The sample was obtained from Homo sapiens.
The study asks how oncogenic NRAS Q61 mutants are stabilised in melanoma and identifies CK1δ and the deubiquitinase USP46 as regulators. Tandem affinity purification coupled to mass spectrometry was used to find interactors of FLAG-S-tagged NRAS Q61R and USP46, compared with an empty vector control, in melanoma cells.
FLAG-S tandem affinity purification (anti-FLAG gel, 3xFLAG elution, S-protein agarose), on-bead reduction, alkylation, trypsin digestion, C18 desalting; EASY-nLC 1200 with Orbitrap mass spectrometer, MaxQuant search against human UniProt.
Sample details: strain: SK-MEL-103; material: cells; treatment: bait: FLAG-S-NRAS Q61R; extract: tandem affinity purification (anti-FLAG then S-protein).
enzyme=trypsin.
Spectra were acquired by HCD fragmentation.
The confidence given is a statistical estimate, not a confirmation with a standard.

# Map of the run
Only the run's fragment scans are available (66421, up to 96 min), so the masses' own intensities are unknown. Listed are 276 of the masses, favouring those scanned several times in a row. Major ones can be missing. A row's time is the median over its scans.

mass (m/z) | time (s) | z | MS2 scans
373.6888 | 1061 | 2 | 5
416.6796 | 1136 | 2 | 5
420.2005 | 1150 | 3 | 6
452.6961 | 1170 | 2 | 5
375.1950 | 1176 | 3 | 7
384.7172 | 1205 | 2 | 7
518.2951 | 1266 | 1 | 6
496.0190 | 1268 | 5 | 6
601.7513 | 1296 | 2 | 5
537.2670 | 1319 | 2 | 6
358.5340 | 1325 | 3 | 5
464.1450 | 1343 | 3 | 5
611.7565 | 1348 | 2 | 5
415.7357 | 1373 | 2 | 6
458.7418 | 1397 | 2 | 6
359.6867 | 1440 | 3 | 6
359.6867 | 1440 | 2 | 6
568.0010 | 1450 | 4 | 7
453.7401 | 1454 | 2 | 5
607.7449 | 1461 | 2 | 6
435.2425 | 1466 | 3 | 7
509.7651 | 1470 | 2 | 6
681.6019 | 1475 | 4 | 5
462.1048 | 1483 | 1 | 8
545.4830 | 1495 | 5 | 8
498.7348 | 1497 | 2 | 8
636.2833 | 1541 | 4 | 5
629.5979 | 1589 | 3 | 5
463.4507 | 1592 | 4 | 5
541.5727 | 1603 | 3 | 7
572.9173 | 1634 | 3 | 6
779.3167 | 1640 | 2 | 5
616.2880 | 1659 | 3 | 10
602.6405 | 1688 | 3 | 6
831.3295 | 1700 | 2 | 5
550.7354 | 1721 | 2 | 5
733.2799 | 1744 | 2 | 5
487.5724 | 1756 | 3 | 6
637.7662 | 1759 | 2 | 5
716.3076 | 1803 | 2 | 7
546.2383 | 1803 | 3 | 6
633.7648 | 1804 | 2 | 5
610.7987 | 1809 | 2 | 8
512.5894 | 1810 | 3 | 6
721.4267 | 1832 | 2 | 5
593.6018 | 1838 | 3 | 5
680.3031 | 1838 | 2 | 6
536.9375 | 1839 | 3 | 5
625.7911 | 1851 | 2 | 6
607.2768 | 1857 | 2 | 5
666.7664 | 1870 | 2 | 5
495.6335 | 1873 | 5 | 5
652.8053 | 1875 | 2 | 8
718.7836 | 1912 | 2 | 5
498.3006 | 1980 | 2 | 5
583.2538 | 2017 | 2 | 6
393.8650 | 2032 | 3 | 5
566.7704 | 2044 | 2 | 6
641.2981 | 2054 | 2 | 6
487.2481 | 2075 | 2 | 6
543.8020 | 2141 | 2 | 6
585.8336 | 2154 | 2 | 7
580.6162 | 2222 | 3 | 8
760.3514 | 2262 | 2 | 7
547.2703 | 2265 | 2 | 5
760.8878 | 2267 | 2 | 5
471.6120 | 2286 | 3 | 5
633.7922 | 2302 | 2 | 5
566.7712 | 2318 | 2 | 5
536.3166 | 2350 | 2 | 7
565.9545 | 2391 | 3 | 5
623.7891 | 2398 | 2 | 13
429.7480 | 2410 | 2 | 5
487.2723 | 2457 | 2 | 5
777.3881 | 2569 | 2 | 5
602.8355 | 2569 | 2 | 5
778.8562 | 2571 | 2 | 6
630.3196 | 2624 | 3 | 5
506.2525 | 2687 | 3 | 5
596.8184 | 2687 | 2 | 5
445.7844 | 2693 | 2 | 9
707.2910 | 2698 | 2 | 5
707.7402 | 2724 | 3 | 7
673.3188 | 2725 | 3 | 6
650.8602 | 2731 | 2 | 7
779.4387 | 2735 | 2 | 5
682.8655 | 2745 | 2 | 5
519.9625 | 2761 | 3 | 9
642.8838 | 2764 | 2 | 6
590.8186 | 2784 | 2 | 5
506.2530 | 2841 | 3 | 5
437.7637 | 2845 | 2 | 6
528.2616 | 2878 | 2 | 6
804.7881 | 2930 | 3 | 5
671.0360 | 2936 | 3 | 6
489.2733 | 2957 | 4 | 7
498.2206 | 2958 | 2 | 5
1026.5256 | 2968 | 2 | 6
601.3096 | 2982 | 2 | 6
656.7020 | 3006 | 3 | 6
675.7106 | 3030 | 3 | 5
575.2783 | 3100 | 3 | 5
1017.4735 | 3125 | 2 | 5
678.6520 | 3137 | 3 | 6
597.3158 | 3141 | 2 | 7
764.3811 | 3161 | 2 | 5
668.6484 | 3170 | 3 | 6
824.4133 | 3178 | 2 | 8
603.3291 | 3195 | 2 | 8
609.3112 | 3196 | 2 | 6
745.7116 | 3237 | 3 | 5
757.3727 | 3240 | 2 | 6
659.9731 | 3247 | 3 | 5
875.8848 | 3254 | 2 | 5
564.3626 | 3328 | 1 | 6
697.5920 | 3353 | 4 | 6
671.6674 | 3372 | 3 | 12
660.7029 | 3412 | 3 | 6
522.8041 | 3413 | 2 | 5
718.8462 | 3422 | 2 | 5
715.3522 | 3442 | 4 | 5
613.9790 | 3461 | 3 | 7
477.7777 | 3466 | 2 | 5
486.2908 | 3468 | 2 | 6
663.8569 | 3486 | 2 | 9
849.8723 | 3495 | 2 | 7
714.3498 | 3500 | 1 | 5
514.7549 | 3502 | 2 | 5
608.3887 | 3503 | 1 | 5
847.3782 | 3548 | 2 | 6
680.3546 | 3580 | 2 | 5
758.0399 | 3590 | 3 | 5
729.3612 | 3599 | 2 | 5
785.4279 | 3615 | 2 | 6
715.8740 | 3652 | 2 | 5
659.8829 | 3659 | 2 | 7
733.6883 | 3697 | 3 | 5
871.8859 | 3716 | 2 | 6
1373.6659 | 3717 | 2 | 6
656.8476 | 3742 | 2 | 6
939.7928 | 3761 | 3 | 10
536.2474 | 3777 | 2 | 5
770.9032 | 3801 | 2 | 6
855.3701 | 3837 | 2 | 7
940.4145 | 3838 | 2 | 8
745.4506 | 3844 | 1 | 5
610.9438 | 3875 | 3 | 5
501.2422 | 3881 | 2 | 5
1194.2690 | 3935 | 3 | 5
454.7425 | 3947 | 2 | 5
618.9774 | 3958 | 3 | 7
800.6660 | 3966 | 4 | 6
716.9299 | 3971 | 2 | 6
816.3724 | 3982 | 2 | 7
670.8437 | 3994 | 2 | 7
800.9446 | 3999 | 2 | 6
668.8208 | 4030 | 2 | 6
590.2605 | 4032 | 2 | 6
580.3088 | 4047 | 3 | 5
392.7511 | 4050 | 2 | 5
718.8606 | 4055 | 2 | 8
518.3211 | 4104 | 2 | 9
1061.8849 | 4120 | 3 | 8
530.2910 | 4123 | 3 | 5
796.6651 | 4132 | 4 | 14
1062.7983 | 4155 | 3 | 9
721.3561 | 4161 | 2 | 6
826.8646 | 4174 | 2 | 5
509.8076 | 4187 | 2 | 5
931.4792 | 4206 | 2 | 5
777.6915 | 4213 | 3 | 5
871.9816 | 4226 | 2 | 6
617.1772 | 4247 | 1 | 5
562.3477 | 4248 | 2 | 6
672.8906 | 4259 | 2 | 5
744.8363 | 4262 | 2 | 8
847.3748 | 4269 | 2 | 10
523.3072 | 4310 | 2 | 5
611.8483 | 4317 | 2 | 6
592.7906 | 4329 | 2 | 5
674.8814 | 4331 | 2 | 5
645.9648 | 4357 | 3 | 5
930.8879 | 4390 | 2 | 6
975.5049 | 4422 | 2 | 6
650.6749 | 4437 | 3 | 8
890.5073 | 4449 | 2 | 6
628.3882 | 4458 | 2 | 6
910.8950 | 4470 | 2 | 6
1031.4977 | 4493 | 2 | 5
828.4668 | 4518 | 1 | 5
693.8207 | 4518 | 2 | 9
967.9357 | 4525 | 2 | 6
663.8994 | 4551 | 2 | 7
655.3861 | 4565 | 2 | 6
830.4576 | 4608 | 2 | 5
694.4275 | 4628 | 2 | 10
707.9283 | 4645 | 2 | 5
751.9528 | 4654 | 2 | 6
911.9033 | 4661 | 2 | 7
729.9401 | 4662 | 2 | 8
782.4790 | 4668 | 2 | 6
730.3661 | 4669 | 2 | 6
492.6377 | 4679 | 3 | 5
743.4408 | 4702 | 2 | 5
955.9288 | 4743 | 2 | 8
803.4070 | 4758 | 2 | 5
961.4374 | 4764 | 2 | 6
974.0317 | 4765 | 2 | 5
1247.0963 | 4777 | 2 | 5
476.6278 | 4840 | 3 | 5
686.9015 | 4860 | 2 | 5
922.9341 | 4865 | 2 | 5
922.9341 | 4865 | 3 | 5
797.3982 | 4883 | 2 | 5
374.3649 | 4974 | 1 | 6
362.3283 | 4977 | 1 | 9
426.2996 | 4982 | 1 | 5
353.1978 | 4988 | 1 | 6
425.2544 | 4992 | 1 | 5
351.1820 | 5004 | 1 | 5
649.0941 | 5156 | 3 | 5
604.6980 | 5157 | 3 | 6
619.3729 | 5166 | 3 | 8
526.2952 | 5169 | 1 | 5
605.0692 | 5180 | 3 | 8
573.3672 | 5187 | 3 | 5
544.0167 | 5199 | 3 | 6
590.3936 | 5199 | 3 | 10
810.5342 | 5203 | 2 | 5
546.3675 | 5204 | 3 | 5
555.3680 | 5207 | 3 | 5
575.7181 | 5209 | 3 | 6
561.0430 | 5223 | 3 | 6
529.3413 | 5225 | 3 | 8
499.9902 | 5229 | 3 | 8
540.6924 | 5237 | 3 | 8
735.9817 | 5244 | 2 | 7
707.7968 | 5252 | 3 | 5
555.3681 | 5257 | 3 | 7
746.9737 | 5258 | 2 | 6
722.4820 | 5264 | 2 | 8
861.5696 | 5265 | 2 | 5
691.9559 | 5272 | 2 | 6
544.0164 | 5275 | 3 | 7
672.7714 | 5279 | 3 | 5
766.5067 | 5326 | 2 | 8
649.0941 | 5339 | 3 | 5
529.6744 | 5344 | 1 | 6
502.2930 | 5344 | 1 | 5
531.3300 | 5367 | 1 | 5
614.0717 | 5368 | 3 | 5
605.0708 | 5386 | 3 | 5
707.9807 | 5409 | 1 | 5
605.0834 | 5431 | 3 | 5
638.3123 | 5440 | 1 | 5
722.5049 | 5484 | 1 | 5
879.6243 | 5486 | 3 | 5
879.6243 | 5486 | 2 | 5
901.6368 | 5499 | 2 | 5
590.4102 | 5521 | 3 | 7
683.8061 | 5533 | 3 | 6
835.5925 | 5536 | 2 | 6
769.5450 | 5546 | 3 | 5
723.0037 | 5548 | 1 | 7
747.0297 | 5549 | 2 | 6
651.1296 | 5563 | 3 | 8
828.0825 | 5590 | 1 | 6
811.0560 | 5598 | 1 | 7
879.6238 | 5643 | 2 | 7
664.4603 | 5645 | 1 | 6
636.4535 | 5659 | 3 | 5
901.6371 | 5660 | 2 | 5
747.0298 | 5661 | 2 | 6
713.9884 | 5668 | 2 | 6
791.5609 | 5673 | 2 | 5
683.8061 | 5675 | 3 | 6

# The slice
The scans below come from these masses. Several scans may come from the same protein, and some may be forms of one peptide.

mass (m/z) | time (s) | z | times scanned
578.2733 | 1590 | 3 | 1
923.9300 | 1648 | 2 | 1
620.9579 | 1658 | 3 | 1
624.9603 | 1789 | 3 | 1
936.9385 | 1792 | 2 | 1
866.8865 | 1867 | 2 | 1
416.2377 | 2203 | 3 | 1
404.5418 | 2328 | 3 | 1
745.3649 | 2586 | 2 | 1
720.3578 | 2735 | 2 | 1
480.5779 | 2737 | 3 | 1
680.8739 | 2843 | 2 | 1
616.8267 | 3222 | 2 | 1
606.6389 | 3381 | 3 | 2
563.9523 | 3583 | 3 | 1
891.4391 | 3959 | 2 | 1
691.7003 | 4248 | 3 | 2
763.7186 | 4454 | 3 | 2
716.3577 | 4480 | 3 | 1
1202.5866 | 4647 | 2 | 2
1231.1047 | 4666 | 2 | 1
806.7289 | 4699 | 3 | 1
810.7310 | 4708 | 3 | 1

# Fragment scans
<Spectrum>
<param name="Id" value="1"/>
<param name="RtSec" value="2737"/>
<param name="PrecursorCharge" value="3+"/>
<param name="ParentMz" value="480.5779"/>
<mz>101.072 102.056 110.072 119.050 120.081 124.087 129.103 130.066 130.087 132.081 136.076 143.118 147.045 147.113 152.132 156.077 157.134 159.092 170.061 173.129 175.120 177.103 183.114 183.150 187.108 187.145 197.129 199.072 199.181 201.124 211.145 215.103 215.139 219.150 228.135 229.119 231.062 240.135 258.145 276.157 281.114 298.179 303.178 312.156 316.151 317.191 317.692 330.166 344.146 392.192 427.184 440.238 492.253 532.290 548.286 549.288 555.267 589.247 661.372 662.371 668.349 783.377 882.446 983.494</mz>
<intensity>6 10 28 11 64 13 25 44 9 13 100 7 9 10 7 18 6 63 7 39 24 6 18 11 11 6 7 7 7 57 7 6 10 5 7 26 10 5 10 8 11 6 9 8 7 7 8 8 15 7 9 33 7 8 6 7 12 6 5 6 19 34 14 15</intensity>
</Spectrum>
Proposed peptide: LDDLTVDLDHQR, probability 99%
Source protein: Myosin-10 (MYH10, P35580)
Annotated peaks:
- 101.072: Q immonium
- 110.072: H immonium
- 175.120: y1
- 201.124: a2
- 229.119: b2
- 303.178: y2
- 312.156: int DLT-H2O
- 316.151: a3
- 330.166: int DLT
- 344.146: b3
- 392.192: y6(2+)
- 440.238: y3
- 492.253: y8(2+)
- 555.267: y4
- 668.349: y5
- 783.377: y6
- 882.446: y7
- 983.494: y8

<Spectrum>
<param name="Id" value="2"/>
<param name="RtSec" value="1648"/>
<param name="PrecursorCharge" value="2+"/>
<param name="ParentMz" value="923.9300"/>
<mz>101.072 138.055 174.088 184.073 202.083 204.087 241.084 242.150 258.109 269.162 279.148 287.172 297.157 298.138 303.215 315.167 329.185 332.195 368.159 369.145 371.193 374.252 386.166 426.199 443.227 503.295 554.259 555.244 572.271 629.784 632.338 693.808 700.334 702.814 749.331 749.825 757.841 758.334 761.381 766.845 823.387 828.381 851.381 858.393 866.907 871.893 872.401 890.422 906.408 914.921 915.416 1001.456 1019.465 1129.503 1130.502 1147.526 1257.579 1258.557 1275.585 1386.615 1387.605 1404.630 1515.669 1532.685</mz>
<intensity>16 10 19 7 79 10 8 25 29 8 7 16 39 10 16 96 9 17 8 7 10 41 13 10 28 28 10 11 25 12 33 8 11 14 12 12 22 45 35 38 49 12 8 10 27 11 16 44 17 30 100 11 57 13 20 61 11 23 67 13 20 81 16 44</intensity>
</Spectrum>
Proposed peptide: NSLQEQQEEEEEARK, probability 99%
Source protein: Myosin-10 (MYH10, P35580)
Annotated peaks:
- 101.072: Q immonium
- 174.088: a2
- 184.073: b2-H2O
- 202.083: b2
- 242.150: int LQ
- 258.109: int QE
- 287.172: a3
- 297.157: b3-H2O
- 298.138: b3-NH3
- 303.215: y2
- 315.167: b3
- 329.185: int SLQ
- 368.159: int QEQ-H2O
- 371.193: int LQE
- 374.252: y3
- 386.166: int QEQ
- 426.199: b4-NH3
- 443.227: b4
- 503.295: y4
- 554.259: b5-H2O
- 555.244: b5-NH3
- 572.271: b5
- 629.784: y10-NH3(2+)
- 632.338: y5
- 693.808: y11-H2O(2+)
- 700.334: b6
- 702.814: y11(2+)
- 757.841: y12-H2O(2+)
- 758.334: y12-NH3(2+)
- 761.381: y6
- 766.845: y12(2+)
- 823.387: y13(2+)
- 828.381: b7
- 858.393: y14-NH3(2+)
- 866.907: y14(2+)
- 890.422: y7
- 914.921: parent-H2O(2+)
- 915.416: parent-NH3(2+)
- 1001.456: y8-H2O
- 1019.465: y8
- 1129.503: y9-H2O
- 1130.502: y9-NH3
- 1147.526: y9
- 1257.579: y10-H2O
- 1258.557: y10-NH3
- 1275.585: y10
- 1386.615: y11-H2O
- 1387.605: y11-NH3
- 1404.630: y11
- 1515.669: y12-NH3
- 1532.685: y12

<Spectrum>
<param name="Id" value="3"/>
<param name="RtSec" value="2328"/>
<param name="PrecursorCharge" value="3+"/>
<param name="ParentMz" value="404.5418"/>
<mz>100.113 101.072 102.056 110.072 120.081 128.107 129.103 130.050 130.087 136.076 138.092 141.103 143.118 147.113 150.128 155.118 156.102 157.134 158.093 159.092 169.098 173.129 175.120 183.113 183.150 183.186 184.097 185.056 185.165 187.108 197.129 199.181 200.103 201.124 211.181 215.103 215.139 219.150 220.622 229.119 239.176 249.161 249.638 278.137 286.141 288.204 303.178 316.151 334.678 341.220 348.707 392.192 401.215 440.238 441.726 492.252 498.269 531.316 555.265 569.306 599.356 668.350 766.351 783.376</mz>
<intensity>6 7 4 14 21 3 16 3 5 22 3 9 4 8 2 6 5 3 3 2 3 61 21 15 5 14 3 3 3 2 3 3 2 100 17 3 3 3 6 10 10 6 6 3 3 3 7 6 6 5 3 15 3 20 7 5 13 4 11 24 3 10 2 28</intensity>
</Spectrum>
Compared with scan 1, the neutral mass is about 228.11 Da lighter. Shared peaks include scan 1's y1, y2, y3, y4, y5, y6, y6(2+) and y8(2+).
Proposed peptide: DLTVDLDHQR, probability 99%
Source protein: Myosin-10 (MYH10, P35580)
Annotated peaks:
- 101.072: Q immonium
- 110.072: H immonium
- 158.093: y1-NH3
- 175.120: y1
- 187.108: int VD-CO
- 197.129: int LT-H2O
- 201.124: a2
- 215.103: int VD
- 215.139: int LT
- 220.622: y3(2+)
- 229.119: b2
- 278.137: y4(2+)
- 303.178: y2
- 316.151: int TVD
- 334.678: y5(2+)
- 392.192: y6(2+)
- 440.238: y3
- 441.726: y7(2+)
- 492.252: y8(2+)
- 555.265: y4
- 668.350: y5
- 766.351: y6-NH3
- 783.376: y6

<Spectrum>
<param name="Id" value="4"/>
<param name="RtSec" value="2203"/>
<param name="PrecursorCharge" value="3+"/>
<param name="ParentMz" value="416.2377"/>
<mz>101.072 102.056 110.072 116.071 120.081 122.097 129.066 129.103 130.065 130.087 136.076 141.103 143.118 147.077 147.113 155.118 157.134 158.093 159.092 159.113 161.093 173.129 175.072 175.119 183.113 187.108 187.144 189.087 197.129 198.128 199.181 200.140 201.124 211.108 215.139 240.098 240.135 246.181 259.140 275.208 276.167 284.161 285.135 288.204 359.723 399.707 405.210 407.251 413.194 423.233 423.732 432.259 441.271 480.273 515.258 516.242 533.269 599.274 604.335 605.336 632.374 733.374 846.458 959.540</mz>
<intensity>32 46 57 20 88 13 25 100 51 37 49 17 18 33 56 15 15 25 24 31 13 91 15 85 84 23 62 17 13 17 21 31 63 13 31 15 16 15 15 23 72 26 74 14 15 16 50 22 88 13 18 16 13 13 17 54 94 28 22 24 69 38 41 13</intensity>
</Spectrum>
Proposed peptide: VSTLLEEAEKK, probability 90%
Source protein: Myosin-10 (MYH10, P35580)
Annotated peaks:
- 102.056: E immonium
- 129.103: y1-H2O
- 130.087: y1-NH3
- 147.113: y1
- 159.113: a2
- 187.108: b2
- 275.208: y2
- 423.732: y7(2+)
- 480.273: y8(2+)
- 604.335: y5
- 733.374: y6
- 846.458: y7
- 959.540: y8

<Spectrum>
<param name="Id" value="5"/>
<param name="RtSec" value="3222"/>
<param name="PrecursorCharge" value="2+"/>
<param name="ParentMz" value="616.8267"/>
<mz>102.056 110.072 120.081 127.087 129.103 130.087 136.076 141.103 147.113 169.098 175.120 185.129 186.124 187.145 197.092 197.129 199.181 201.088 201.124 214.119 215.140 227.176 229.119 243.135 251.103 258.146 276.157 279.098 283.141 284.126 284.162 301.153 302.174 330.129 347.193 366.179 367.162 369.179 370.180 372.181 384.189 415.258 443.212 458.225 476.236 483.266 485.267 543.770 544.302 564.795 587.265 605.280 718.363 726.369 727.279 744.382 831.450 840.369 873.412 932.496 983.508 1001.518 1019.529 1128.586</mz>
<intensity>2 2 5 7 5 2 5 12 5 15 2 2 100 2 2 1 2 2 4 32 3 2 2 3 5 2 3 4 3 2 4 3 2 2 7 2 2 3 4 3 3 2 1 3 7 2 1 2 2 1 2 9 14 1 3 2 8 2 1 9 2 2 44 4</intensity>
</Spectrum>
Proposed peptide: NVSTLLEEAEK, probability 99%
Source protein: Myosin-10 (MYH10, P35580)
Annotated peaks:
- 102.056: E immonium
- 129.103: y1-H2O
- 130.087: y1-NH3
- 147.113: y1
- 186.124: a2
- 187.145: int TL-CO
- 197.092: b2-NH3
- 197.129: int TL-H2O
- 199.181: int LL-CO
- 201.088: int EA
- 214.119: b2
- 215.140: int TL
- 227.176: int LL
- 243.135: int LE
- 258.146: y2-H2O
- 276.157: y2
- 283.141: b3-H2O
- 284.126: b3-NH3
- 284.162: int STL-H2O
- 301.153: b3
- 302.174: int STL
- 330.129: int EEA
- 347.193: y3
- 372.181: int LEE
- 384.189: b4-H2O
- 415.258: int STLL
- 443.212: int LEEA
- 458.225: y4-H2O
- 476.236: y4
- 587.265: y5-H2O
- 605.280: y5
- 718.363: y6
- 831.450: y7
- 932.496: y8
- 1001.518: y9-H2O
- 1019.529: y9

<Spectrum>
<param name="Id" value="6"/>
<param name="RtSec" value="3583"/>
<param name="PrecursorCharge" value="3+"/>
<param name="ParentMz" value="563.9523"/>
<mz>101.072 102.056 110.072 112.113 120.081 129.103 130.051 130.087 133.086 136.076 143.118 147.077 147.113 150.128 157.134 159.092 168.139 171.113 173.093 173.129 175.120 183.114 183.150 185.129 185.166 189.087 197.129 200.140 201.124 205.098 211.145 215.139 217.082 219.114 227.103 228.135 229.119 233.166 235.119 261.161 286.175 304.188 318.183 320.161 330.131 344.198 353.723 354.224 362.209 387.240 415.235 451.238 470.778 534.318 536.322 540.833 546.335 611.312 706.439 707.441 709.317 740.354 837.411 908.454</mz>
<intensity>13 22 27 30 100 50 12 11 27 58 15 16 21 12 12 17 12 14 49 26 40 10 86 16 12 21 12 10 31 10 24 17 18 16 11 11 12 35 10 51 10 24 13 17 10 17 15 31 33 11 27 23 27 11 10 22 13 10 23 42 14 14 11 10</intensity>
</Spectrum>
Proposed peptide: [+26.0157]-ALEEALEAKEEFER, probability 60%
Source protein: Myosin-10 (MYH10, P35580), if the peptide is right
Annotated peaks:
- 102.056: E immonium
- 120.081: F immonium
- 175.120: y1
- 183.150: a2
- 211.145: b2
- 330.131: int EEA
- 611.312: y10(2+)
- 709.317: y5
- 740.354: y12(2+)
- 837.411: y6
- 908.454: y7

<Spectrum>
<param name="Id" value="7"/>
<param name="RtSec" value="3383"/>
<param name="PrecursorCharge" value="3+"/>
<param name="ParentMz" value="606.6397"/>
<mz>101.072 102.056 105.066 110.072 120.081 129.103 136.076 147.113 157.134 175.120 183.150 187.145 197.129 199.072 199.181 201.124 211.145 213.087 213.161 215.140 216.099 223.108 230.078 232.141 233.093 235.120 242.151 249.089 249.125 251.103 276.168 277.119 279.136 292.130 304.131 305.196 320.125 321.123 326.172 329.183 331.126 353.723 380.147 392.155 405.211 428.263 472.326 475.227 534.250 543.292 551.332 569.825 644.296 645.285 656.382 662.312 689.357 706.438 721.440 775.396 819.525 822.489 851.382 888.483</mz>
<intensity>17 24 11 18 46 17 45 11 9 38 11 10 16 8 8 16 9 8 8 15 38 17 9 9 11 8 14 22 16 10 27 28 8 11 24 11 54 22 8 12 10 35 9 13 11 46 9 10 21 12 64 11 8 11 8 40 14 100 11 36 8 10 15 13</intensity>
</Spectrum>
Proposed peptide: SQLQDTQELLQEETR, probability 99%
Source protein: Myosin-10 (MYH10, P35580) (or a close relative)
Annotated peaks:
- 101.072: Q immonium
- 102.056: E immonium
- 175.120: y1
- 199.072: b2-NH3
- 216.099: b2
- 276.168: y2
- 329.183: b3
- 405.211: y3
- 534.250: y4
- 644.296: y5-H2O
- 645.285: y5-NH3
- 662.312: y5
- 775.396: y6
- 888.483: y7

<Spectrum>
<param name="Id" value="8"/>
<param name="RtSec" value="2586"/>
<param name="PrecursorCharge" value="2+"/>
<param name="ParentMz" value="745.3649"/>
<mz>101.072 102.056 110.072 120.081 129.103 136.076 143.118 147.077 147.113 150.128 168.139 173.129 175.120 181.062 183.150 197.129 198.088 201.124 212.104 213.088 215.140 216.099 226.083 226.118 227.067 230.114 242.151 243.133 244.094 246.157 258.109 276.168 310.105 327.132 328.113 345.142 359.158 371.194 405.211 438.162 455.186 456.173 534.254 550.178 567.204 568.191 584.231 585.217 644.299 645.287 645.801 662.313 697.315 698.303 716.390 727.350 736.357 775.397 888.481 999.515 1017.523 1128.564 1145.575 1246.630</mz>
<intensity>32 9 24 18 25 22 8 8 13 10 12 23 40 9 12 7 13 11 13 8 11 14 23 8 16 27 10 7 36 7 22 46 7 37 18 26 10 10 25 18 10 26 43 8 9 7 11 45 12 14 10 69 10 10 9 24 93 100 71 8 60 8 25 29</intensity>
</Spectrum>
Against scan 7, the neutral mass is about 328.18 Da lighter. The peaks in common include that scan's y1, y2, y3, y4, y5, y6 and y7.
Proposed peptide: QDTQELLQEETR, probability 99%
Source protein: Myosin-10 (MYH10, P35580) (or a close relative)
Annotated peaks:
- 101.072: a1
- 102.056: E immonium
- 175.120: y1
- 212.104: int TQ-H2O
- 215.140: int EL-CO
- 216.099: a2
- 226.083: b2-H2O
- 227.067: b2-NH3
- 230.114: int TQ
- 242.151: int LQ
- 243.133: int EL
- 244.094: b2
- 258.109: int QE
- 276.168: y2
- 327.132: b3-H2O
- 328.113: b3-NH3
- 345.142: b3
- 359.158: int TQE
- 371.194: int QEL
- 405.211: y3
- 455.186: b4-H2O
- 456.173: b4-NH3
- 534.254: y4
- 584.231: b5-H2O
- 585.217: b5-NH3
- 644.299: y5-H2O
- 645.287: y5-NH3
- 662.313: y5
- 697.315: b6-H2O
- 698.303: b6-NH3
- 736.357: parent-H2O(2+)
- 775.397: y6
- 888.481: y7
- 999.515: y8-H2O
- 1017.523: y8
- 1128.564: y9-NH3
- 1145.575: y9
- 1246.630: y10

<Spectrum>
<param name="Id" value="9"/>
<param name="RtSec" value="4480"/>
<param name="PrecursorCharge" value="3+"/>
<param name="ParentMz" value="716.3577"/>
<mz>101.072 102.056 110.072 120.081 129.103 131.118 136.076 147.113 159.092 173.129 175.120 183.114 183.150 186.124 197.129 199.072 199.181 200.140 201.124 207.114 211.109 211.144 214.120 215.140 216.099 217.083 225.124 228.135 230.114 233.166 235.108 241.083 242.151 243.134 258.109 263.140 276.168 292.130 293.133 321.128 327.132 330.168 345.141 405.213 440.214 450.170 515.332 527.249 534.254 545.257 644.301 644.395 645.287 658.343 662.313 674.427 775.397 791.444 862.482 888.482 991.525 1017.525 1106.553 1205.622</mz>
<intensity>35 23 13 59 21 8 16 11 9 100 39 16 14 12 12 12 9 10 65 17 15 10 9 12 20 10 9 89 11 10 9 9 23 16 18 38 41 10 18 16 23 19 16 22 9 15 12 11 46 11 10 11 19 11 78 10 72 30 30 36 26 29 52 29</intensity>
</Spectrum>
Against scan 7, the neutral mass is about 329.15 Da heavier. Shared peaks include that scan's y1, y2, y3, y4, y5, y6 and y7. Moved by the same mass: scan 7's b2 to 545.257 (b5 here), b3 to 658.343 (b6 here).
Proposed peptide: SLESQLQDTQELLQEETR, probability 99%
Source protein: Myosin-10 (MYH10, P35580)
Annotated peaks:
- 101.072: Q immonium
- 102.056: E immonium
- 173.129: a2
- 175.120: y1
- 183.114: b2-H2O
- 199.072: int ES-H2O
- 201.124: b2
- 215.140: int LE-CO
- 216.099: int SQ
- 217.083: int ES
- 225.124: int LE-H2O
- 230.114: int TQ
- 242.151: int QL
- 243.134: int LE
- 258.109: int QE
- 276.168: y2
- 327.132: int ESQ-H2O
- 330.168: b3
- 345.141: int ESQ
- 405.213: y3
- 527.249: b5-H2O
- 534.254: y4
- 545.257: b5
- 644.301: y5-H2O
- 645.287: y5-NH3
- 658.343: b6
- 662.313: y5
- 775.397: y6
- 888.482: y7
- 1017.525: y8

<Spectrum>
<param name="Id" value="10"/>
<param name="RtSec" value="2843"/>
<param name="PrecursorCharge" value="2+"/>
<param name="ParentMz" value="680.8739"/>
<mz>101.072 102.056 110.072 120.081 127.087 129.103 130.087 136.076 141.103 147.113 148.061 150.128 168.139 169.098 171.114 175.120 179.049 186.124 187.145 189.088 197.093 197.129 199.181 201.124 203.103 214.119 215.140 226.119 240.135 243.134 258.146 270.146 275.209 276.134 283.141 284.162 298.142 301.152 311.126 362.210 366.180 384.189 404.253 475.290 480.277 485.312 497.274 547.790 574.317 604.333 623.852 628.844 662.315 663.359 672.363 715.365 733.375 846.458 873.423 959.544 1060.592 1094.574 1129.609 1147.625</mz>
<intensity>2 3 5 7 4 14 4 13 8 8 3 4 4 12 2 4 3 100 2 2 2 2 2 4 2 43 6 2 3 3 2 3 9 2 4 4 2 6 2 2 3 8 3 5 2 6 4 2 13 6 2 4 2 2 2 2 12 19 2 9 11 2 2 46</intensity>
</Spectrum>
Relative to scan 4, this peptide measures about 114.04 Da heavier. Shared peaks include scan 4's y1, y2, y5, y6, y7, y8 and y8(2+). Shifted by that mass: that scan's b2 to 301.152 (b3 here).
Proposed peptide: NVSTLLEEAEKK, probability 99%
Source protein: Myosin-10 (MYH10, P35580)
Annotated peaks:
- 102.056: E immonium
- 129.103: y1-H2O
- 130.087: y1-NH3
- 147.113: y1
- 186.124: a2
- 187.145: int TL-CO
- 189.088: int ST
- 197.093: b2-NH3
- 197.129: int TL-H2O
- 214.119: b2
- 215.140: int TL
- 240.135: int EK-H2O
- 243.134: int LE
- 258.146: int EK
- 275.209: y2
- 283.141: b3-H2O
- 301.152: b3
- 384.189: b4-H2O
- 404.253: y3
- 475.290: y4
- 480.277: y8(2+)
- 497.274: b5-H2O
- 574.317: y10(2+)
- 604.333: y5
- 623.852: y11(2+)
- 672.363: parent-NH3(2+)
- 715.365: y6-H2O
- 733.375: y6
- 846.458: y7
- 959.544: y8
- 1060.592: y9
- 1129.609: y10-H2O
- 1147.625: y10

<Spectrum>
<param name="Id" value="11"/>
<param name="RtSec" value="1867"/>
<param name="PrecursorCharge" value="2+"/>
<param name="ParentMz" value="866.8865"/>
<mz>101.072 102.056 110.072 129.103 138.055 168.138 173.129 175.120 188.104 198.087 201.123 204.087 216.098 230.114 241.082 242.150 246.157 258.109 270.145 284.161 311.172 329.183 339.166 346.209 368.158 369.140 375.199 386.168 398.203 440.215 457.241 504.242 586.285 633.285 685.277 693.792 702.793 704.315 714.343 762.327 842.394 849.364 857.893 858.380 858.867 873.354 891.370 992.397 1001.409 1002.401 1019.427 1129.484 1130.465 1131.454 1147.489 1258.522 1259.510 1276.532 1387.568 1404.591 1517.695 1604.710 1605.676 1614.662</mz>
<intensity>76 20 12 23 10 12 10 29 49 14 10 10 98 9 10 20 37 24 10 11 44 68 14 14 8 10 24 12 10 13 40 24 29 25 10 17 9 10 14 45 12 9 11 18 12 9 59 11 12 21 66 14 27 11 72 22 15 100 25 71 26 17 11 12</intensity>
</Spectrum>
Proposed peptide: no reliable match

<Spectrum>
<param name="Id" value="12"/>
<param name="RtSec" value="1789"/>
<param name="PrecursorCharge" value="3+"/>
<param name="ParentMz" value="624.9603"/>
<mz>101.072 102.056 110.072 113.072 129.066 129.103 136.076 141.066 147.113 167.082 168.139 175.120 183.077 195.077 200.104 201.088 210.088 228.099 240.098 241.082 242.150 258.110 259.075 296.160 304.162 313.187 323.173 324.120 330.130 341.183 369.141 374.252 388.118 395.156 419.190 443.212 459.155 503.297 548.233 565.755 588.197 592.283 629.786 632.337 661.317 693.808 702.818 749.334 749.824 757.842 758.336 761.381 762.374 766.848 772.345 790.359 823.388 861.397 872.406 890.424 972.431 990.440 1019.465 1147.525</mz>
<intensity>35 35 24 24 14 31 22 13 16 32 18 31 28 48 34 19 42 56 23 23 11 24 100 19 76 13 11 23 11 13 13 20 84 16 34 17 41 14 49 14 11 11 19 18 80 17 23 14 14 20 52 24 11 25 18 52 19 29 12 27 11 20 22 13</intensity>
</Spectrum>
Compared with scan 2, the neutral mass is about 26.01 Da heavier. Recurring here: that scan's y5, y6, y7, y8, y9, y11(2+), y12(2+) and y13(2+). Shifted by that mass: scan 2's b2 to 228.099, b3 to 341.183.
Proposed peptide: [+26.0157]-NSLQEQQEEEEEARK, probability 85%
Source protein: Myosin-10 (MYH10, P35580)
Annotated peaks:
- 101.072: Q immonium
- 102.056: E immonium
- 113.072: a1
- 129.103: y1-H2O
- 141.066: b1
- 147.113: y1
- 200.104: a2
- 210.088: b2-H2O
- 228.099: b2
- 313.187: a3
- 323.173: b3-H2O
- 330.130: int EEA
- 341.183: b3
- 374.252: y3
- 503.297: y4
- 565.755: y9-NH3(2+)
- 629.786: y10-NH3(2+)
- 632.337: y5
- 693.808: y11-H2O(2+)
- 702.818: y11(2+)
- 757.842: y12-H2O(2+)
- 758.336: y12-NH3(2+)
- 761.381: y6
- 766.848: y12(2+)
- 823.388: y13(2+)
- 872.406: y7-H2O
- 890.424: y7
- 1019.465: y8
- 1147.525: y9

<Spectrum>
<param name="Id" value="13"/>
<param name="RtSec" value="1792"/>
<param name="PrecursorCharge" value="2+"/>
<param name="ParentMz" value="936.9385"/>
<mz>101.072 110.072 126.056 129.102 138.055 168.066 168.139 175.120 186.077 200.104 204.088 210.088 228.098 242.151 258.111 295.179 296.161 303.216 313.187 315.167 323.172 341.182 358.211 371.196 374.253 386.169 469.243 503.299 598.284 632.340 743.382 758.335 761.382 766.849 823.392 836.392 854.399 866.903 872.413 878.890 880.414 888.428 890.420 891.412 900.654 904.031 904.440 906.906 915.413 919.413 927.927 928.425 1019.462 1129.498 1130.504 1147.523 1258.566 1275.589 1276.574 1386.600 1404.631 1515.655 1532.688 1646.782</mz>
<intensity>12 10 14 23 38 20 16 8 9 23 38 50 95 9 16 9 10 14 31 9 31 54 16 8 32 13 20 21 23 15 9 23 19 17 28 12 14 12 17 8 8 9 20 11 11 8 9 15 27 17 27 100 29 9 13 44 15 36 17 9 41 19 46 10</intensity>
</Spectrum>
The same neutral mass as scan 12, in a different charge state and at about the same time. The peaks in common include that scan's y4, y5, y6, y7, y8, y9, y12(2+) and y13(2+).
Proposed peptide: [+26.0157]-NSLQEQQEEEEEARK, probability 90%
Source protein: Myosin-10 (MYH10, P35580)
Annotated peaks:
- 101.072: Q immonium
- 129.102: y1-H2O
- 200.104: a2
- 210.088: b2-H2O
- 228.098: b2
- 242.151: int LQ
- 258.111: int QE
- 303.216: y2
- 313.187: a3
- 323.172: b3-H2O
- 341.182: b3
- 371.196: int LQE
- 374.253: y3
- 386.169: int QEQ
- 469.243: b4
- 503.299: y4
- 598.284: b5
- 632.340: y5
- 743.382: y6-H2O
- 758.335: y12-NH3(2+)
- 761.382: y6
- 766.849: y12(2+)
- 823.392: y13(2+)
- 836.392: b7-H2O
- 854.399: b7
- 866.903: y14(2+)
- 872.413: y7-H2O
- 890.420: y7
- 927.927: parent-H2O(2+)
- 928.425: parent-NH3(2+)
- 1019.462: y8
- 1130.504: y9-NH3
- 1147.523: y9
- 1258.566: y10-NH3
- 1275.589: y10
- 1386.600: y11-H2O
- 1404.631: y11
- 1515.655: y12-NH3
- 1532.688: y12

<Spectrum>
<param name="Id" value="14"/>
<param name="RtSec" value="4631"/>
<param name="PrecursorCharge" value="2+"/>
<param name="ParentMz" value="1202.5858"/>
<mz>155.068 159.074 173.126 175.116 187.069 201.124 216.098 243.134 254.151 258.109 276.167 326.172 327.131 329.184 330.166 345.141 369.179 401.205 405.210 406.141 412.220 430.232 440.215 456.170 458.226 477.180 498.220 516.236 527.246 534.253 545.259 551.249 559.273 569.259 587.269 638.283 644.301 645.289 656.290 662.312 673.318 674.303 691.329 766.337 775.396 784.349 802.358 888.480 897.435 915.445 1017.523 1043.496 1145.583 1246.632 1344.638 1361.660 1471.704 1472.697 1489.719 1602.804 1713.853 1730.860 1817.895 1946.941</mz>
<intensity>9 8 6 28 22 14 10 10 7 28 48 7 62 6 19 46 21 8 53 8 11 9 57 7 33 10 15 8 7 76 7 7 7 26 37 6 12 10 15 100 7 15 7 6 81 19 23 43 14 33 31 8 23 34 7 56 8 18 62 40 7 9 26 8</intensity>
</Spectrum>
Relative to scan 9, this peptide measures about 257.11 Da heavier. Shared peaks include scan 9's y2, y3, y4, y5, y6, y7 and y8. Shifted by that mass: that scan's b2 to 458.226 (b5 here), b3 to 587.269 (b6 here), b5 to 802.358 (b8 here), b6 to 915.445 (b9 here).
Proposed peptide: DAASLESQLQDTQELLQEETR, probability 99%
Source protein: Myosin-10 (MYH10, P35580)
Annotated peaks:
- 159.074: a2
- 187.069: b2
- 201.124: int SL
- 216.098: int SQ
- 243.134: int LE
- 258.109: b3
- 276.167: y2
- 327.131: b4-H2O
- 329.184: int SQL
- 330.166: int SLE
- 345.141: b4
- 401.205: int ASLE
- 405.210: y3
- 430.232: a5
- 440.215: b5-H2O
- 458.226: b5
- 534.253: y4
- 559.273: a6
- 569.259: b6-H2O
- 587.269: b6
- 644.301: y5-H2O
- 645.289: y5-NH3
- 656.290: b7-H2O
- 662.312: y5
- 674.303: b7
- 775.396: y6
- 784.349: b8-H2O
- 802.358: b8
- 888.480: y7
- 897.435: b9-H2O
- 915.445: b9
- 1017.523: y8
- 1043.496: b10
- 1145.583: y9
- 1246.632: y10
- 1344.638: y11-NH3
- 1361.660: y11
- 1471.704: y12-H2O
- 1472.697: y12-NH3
- 1489.719: y12
- 1602.804: y13
- 1730.860: y14
- 1817.895: y15
- 1946.941: y16

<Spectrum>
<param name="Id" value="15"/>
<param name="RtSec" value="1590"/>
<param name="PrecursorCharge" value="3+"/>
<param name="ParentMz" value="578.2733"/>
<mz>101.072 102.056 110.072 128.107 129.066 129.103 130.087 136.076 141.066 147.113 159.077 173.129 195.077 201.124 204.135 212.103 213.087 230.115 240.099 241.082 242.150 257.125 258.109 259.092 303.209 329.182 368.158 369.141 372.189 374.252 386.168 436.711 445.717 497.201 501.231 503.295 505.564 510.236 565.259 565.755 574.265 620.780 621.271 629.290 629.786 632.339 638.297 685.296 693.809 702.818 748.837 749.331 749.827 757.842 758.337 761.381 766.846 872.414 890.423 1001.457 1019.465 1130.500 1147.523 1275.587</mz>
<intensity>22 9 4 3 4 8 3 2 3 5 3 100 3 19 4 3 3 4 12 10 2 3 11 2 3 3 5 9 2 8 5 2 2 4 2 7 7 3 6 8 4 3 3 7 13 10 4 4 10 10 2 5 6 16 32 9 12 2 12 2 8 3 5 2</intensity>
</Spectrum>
Relative to scan 2, this peptide measures about 114.05 Da lighter. Shared peaks include scan 2's y5, y6, y7, y8, y9, y10, y11(2+) and y12(2+). Moved by the same mass: scan 2's b3 to 201.124 (b2 here), b4 to 329.182 (b3 here).
Proposed peptide: SLQEQQEEEEEARK, probability 99%
Source protein: Myosin-10 (MYH10, P35580)
Annotated peaks:
- 101.072: Q immonium
- 102.056: E immonium
- 129.103: y1-H2O
- 130.087: y1-NH3
- 147.113: y1
- 173.129: a2
- 201.124: b2
- 230.115: int QE-CO
- 240.099: int QE-H2O
- 241.082: int EE-H2O
- 242.150: int LQ
- 257.125: int QQ
- 258.109: int QE
- 259.092: int EE
- 329.182: b3
- 368.158: int QEQ-H2O
- 372.189: y6-H2O(2+)
- 374.252: y3
- 386.168: int QEQ
- 436.711: y7-H2O(2+)
- 445.717: y7(2+)
- 501.231: y8-H2O(2+)
- 503.295: y4
- 510.236: y8(2+)
- 565.259: y9-H2O(2+)
- 565.755: y9-NH3(2+)
- 574.265: y9(2+)
- 629.290: y10-H2O(2+)
- 629.786: y10-NH3(2+)
- 632.339: y5
- 638.297: y10(2+)
- 693.809: y11-H2O(2+)
- 702.818: y11(2+)
- 757.842: y12-H2O(2+)
- 758.337: y12-NH3(2+)
- 761.381: y6
- 766.846: y12(2+)
- 872.414: y7-H2O
- 890.423: y7
- 1001.457: y8-H2O
- 1019.465: y8
- 1130.500: y9-NH3
- 1147.523: y9
- 1275.587: y10

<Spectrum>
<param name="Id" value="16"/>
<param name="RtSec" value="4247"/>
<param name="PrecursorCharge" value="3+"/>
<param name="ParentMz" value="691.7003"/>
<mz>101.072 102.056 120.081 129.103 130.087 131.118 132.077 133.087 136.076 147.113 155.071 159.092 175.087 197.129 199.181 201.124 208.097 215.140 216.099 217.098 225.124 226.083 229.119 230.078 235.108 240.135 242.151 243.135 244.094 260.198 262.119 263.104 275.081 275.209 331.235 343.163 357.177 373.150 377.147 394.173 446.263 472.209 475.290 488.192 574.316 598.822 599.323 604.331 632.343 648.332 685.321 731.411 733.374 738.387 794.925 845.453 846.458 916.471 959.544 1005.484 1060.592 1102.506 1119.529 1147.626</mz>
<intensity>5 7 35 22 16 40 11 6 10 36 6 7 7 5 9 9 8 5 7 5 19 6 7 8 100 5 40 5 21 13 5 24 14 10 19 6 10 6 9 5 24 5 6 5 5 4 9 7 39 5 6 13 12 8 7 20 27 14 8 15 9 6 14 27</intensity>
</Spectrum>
Against scan 10, this peptide measures about 712.35 Da heavier. Recurring here: that scan's y4, y5, y6, y7, y8, y9, y10 and y10(2+).
Proposed peptide: LQNELDNVSTLLEEAEKK, probability 99%
Source protein: Myosin-10 (MYH10, P35580)
Annotated peaks:
- 101.072: Q immonium
- 102.056: E immonium
- 129.103: y1-H2O
- 130.087: y1-NH3
- 147.113: y1
- 225.124: b2-NH3
- 242.151: b2
- 275.209: y2
- 343.163: int LDN
- 357.177: int NEL
- 472.209: int NELD
- 475.290: y4
- 574.316: y10(2+)
- 604.331: y5
- 733.374: y6
- 738.387: y13(2+)
- 794.925: y14(2+)
- 846.458: y7
- 916.471: y16(2+)
- 959.544: y8
- 1060.592: y9
- 1147.626: y10

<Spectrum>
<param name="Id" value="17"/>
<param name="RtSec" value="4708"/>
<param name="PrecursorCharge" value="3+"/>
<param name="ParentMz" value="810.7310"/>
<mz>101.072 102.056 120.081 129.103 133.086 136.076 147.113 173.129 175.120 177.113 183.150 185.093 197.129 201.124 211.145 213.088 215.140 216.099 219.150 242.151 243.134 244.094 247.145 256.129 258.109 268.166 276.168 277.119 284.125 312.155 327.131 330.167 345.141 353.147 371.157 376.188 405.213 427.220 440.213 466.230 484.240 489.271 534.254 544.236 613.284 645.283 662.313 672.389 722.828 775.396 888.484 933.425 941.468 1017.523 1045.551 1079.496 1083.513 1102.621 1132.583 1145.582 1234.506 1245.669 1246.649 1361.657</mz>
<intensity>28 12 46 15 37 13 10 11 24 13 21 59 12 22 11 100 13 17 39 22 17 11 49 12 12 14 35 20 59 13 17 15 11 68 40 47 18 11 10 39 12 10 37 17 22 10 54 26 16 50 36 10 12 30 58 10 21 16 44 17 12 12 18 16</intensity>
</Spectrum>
Relative to scan 14, this peptide measures about 26.01 Da heavier. Recurring here: scan 14's y3, y4, y5, y6, y7, y8, y9 and y11. Shifted by that mass: that scan's b2 to 213.088, b3 to 284.125, b4 to 371.157, b5 to 484.240, b6 to 613.284.
Proposed peptide: [+26.0157]-DAASLESQLQDTQELLQEETR, probability 90%
Source protein: Myosin-10 (MYH10, P35580)
Annotated peaks:
- 101.072: Q immonium
- 102.056: E immonium
- 173.129: int SL-CO
- 175.120: y1
- 185.093: a2
- 201.124: int SL
- 213.088: b2
- 215.140: int LE-CO
- 216.099: int SQ
- 242.151: int QL
- 243.134: int LE
- 244.094: int QD
- 256.129: a3
- 258.109: int QE
- 276.168: y2
- 284.125: b3
- 312.155: int SLE-H2O
- 327.131: int ESQ-H2O
- 330.167: int SLE
- 345.141: int ESQ
- 353.147: b4-H2O
- 371.157: b4
- 405.213: y3
- 466.230: b5-H2O
- 484.240: b5
- 534.254: y4
- 613.284: b6
- 645.283: y5-NH3
- 662.313: y5
- 775.396: y6
- 888.484: y7
- 941.468: b9
- 1017.523: y8
- 1145.582: y9
- 1361.657: y11

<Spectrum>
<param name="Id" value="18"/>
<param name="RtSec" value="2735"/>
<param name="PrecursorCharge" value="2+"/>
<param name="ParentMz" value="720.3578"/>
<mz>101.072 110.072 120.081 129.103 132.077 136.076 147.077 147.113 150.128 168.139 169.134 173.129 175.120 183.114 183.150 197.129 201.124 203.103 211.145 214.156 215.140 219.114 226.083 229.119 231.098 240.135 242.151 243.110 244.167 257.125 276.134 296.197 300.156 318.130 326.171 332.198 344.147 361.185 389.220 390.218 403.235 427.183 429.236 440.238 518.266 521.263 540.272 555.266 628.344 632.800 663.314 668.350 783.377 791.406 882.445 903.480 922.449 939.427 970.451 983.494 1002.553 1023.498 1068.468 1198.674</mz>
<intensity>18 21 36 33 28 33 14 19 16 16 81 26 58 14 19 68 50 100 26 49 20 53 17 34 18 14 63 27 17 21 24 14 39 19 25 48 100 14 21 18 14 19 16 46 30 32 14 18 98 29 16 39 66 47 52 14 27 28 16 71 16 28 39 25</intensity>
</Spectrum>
The same neutral mass as scan 1, in a different charge state and at about the same time. Recurring here: scan 1's b3, y1, y3, y4, y5, y6, y7 and y8.
Proposed peptide: LDDLTVDLDHQR, probability 90%
Source protein: Myosin-10 (MYH10, P35580)
Annotated peaks:
- 101.072: Q immonium
- 110.072: H immonium
- 175.120: y1
- 201.124: a2
- 229.119: b2
- 344.147: b3
- 429.236: int DLTV
- 440.238: y3
- 540.272: b5-H2O
- 555.266: y4
- 668.350: y5
- 783.377: y6
- 882.445: y7
- 983.494: y8

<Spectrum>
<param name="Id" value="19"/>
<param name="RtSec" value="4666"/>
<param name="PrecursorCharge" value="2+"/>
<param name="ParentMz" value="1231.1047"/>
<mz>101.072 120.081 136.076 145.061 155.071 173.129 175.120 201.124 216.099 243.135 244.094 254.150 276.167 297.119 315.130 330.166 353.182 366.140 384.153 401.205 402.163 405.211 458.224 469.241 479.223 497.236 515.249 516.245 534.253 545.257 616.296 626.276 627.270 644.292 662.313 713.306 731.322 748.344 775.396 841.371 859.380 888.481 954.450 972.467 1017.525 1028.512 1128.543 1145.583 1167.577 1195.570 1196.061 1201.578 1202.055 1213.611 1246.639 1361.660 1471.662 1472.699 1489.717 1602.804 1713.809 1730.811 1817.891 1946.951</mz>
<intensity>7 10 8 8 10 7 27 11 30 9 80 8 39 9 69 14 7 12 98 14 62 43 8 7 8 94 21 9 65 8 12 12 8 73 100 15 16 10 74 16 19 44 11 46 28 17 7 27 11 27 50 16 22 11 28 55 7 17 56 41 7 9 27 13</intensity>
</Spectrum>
Proposed peptide: [+57.0215]-DAASLESQLQDTQELLQEETR, probability 35%
Source protein: Myosin-10 (MYH10, P35580), if the peptide is right
Annotated peaks:
- 101.072: Q immonium
- 145.061: a1
- 173.129: int SL-CO
- 175.120: y1
- 201.124: int SL
- 216.099: a2
- 243.135: int LE
- 244.094: b2
- 276.167: y2
- 297.119: b3-H2O
- 315.130: b3
- 330.166: int SLE
- 384.153: b4-H2O
- 401.205: int ASLE
- 402.163: b4
- 405.211: y3
- 458.224: int LESQ
- 497.236: b5-H2O
- 515.249: b5
- 516.245: y4-H2O
- 534.253: y4
- 616.296: a6
- 626.276: b6-H2O
- 644.292: b6
- 662.313: y5
- 713.306: b7-H2O
- 731.322: b7
- 775.396: y6
- 841.371: b8-H2O
- 859.380: b8
- 888.481: y7
- 954.450: b9-H2O
- 972.467: b9
- 1017.525: y8
- 1145.583: y9
- 1246.639: y10
- 1361.660: y11
- 1472.699: y12-NH3
- 1489.717: y12
- 1602.804: y13
- 1817.891: y15
- 1946.951: y16

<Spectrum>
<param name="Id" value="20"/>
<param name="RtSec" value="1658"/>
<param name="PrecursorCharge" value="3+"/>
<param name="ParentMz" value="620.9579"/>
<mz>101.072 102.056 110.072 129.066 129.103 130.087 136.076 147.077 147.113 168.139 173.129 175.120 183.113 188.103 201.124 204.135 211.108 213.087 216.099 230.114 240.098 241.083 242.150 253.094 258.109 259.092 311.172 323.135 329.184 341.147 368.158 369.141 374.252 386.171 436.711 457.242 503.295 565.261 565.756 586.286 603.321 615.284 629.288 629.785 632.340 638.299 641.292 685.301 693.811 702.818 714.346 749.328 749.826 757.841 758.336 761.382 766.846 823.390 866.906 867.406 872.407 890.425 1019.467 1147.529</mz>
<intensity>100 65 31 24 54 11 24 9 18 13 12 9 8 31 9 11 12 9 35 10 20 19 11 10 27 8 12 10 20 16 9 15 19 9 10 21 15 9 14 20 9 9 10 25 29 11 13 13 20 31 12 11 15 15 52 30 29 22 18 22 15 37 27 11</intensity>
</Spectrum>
Proposed peptide: no confident match

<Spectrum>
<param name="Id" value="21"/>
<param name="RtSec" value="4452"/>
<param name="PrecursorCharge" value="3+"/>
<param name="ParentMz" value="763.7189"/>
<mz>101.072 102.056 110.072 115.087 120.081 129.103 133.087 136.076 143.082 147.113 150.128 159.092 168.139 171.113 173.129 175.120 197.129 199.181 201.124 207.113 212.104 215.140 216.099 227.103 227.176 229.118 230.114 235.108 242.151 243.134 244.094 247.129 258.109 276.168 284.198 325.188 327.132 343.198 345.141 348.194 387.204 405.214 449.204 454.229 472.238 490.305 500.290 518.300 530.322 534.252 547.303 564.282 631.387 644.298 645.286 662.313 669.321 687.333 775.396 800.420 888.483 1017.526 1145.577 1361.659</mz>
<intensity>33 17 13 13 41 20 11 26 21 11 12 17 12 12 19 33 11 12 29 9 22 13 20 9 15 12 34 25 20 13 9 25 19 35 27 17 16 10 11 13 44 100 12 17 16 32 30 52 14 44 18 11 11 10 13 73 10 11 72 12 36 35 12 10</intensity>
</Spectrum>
Relative to scan 14, this peptide measures about 115.02 Da lighter. Recurring here: scan 14's y3, y4, y5, y6, y7, y8, y9 and y11. Moved by the same mass: that scan's b3 to 143.082 (b2 here), b4 to 230.114 (b3 here), b5 to 343.198 (b4 here), b6 to 472.238 (b5 here), b8 to 687.333 (b7 here).
Proposed peptide: AASLESQLQDTQELLQEETR, probability 99%
Source protein: Myosin-10 (MYH10, P35580)
Annotated peaks:
- 101.072: Q immonium
- 102.056: E immonium
- 115.087: a2
- 143.082: b2
- 173.129: int SL-CO
- 175.120: y1
- 199.181: int LL-CO
- 201.124: int SL
- 212.104: b3-H2O
- 215.140: int LE-CO
- 216.099: int SQ
- 227.176: int LL
- 230.114: b3
- 242.151: int QL
- 243.134: int LE
- 244.094: int QD
- 258.109: int QE
- 276.168: y2
- 325.188: b4-H2O
- 327.132: int ESQ-H2O
- 343.198: b4
- 345.141: int ESQ
- 387.204: y3-H2O
- 405.214: y3
- 454.229: b5-H2O
- 472.238: b5
- 534.252: y4
- 644.298: y5-H2O
- 645.286: y5-NH3
- 662.313: y5
- 669.321: b7-H2O
- 687.333: b7
- 775.396: y6
- 800.420: b8
- 888.483: y7
- 1017.526: y8
- 1145.577: y9
- 1361.659: y11

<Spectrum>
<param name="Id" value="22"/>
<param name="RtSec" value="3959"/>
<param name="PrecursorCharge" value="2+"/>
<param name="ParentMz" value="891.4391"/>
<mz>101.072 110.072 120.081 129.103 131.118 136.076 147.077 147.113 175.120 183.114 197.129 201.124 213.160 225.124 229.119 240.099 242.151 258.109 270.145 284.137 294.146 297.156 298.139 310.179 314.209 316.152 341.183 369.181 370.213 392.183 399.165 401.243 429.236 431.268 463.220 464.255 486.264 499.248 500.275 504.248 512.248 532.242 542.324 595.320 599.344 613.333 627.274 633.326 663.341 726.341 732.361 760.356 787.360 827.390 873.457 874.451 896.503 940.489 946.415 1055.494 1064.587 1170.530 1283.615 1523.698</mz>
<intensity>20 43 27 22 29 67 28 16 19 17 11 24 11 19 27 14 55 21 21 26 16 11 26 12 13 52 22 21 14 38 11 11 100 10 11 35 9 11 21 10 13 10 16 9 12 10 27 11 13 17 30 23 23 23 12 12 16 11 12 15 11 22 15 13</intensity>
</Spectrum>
Proposed peptide: LQQELDDLTVDLDHQ, probability 99%
Source protein: Myosin-10 (MYH10, P35580)
Annotated peaks:
- 101.072: Q immonium
- 110.072: H immonium
- 147.077: y1
- 225.124: b2-NH3
- 242.151: b2
- 284.137: y2
- 298.139: int TVD-H2O
- 314.209: int LTV
- 316.152: int TVD
- 370.213: b3
- 399.165: y3
- 429.236: int DLTV
- 499.248: b4
- 512.248: y4
- 627.274: y5
- 726.341: y6
- 827.390: y7
- 940.489: y8
- 1055.494: y9
- 1170.530: y10
- 1283.615: y11
- 1523.698: y13-NH3

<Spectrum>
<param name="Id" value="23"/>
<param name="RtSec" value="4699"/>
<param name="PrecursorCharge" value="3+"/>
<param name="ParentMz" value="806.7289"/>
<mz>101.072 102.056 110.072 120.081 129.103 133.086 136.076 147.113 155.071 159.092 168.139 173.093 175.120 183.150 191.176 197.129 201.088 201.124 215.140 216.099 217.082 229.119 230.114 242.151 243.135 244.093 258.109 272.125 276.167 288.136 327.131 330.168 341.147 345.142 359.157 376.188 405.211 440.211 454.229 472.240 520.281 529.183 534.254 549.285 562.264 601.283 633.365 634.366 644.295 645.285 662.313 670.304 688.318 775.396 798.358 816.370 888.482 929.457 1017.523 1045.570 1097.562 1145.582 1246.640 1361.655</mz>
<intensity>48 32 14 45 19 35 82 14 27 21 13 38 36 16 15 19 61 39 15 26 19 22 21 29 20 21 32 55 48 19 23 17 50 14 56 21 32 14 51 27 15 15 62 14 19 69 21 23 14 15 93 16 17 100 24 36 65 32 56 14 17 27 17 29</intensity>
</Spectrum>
Proposed peptide: no confident match

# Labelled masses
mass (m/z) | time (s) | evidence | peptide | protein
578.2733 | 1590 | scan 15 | SLQEQQEEEEEARK | MYH10
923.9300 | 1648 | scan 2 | NSLQEQQEEEEEARK | MYH10
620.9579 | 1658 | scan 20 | no label | -
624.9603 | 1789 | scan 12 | [+26.0157]-NSLQEQQEEEEEARK | MYH10
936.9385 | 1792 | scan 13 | [+26.0157]-NSLQEQQEEEEEARK | MYH10
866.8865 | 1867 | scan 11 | no label | -
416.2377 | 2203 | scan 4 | VSTLLEEAEKK | MYH10
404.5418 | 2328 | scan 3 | DLTVDLDHQR | MYH10
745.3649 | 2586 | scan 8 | QDTQELLQEETR | MYH10 (or a close relative)
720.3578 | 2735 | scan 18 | LDDLTVDLDHQR | MYH10
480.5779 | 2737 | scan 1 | LDDLTVDLDHQR | MYH10
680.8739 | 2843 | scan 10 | NVSTLLEEAEKK | MYH10
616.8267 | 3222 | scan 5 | NVSTLLEEAEK | MYH10
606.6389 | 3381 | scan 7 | SQLQDTQELLQEETR | MYH10 (or a close relative)
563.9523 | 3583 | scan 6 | [+26.0157]-ALEEALEAKEEFER (uncertain) | MYH10, if the peptide is right
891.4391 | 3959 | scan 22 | LQQELDDLTVDLDHQ | MYH10
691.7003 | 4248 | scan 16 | LQNELDNVSTLLEEAEKK | MYH10
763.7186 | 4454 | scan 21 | AASLESQLQDTQELLQEETR | MYH10
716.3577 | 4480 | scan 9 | SLESQLQDTQELLQEETR | MYH10
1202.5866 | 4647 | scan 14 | DAASLESQLQDTQELLQEETR | MYH10
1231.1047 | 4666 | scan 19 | [+57.0215]-DAASLESQLQDTQELLQEETR (only a guess) | MYH10, if the peptide is right
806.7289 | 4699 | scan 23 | no label | -
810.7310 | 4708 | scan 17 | [+26.0157]-DAASLESQLQDTQELLQEETR | MYH10

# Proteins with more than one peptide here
- Scans 1, 2, 3, 4, 5, 7, 8, 9, 10, 12, 13, 14, 15, 16, 17, 18, 21 and 22: 14 peptides of Myosin-10 (MYH10, P35580). These scans cover residues 1285-1302, 1309-1329, 1346-1360 and 1425-1440 of its 1976 residues. 2 of the peptides could also come from a close relative. Scans 6 and 19 may belong here too.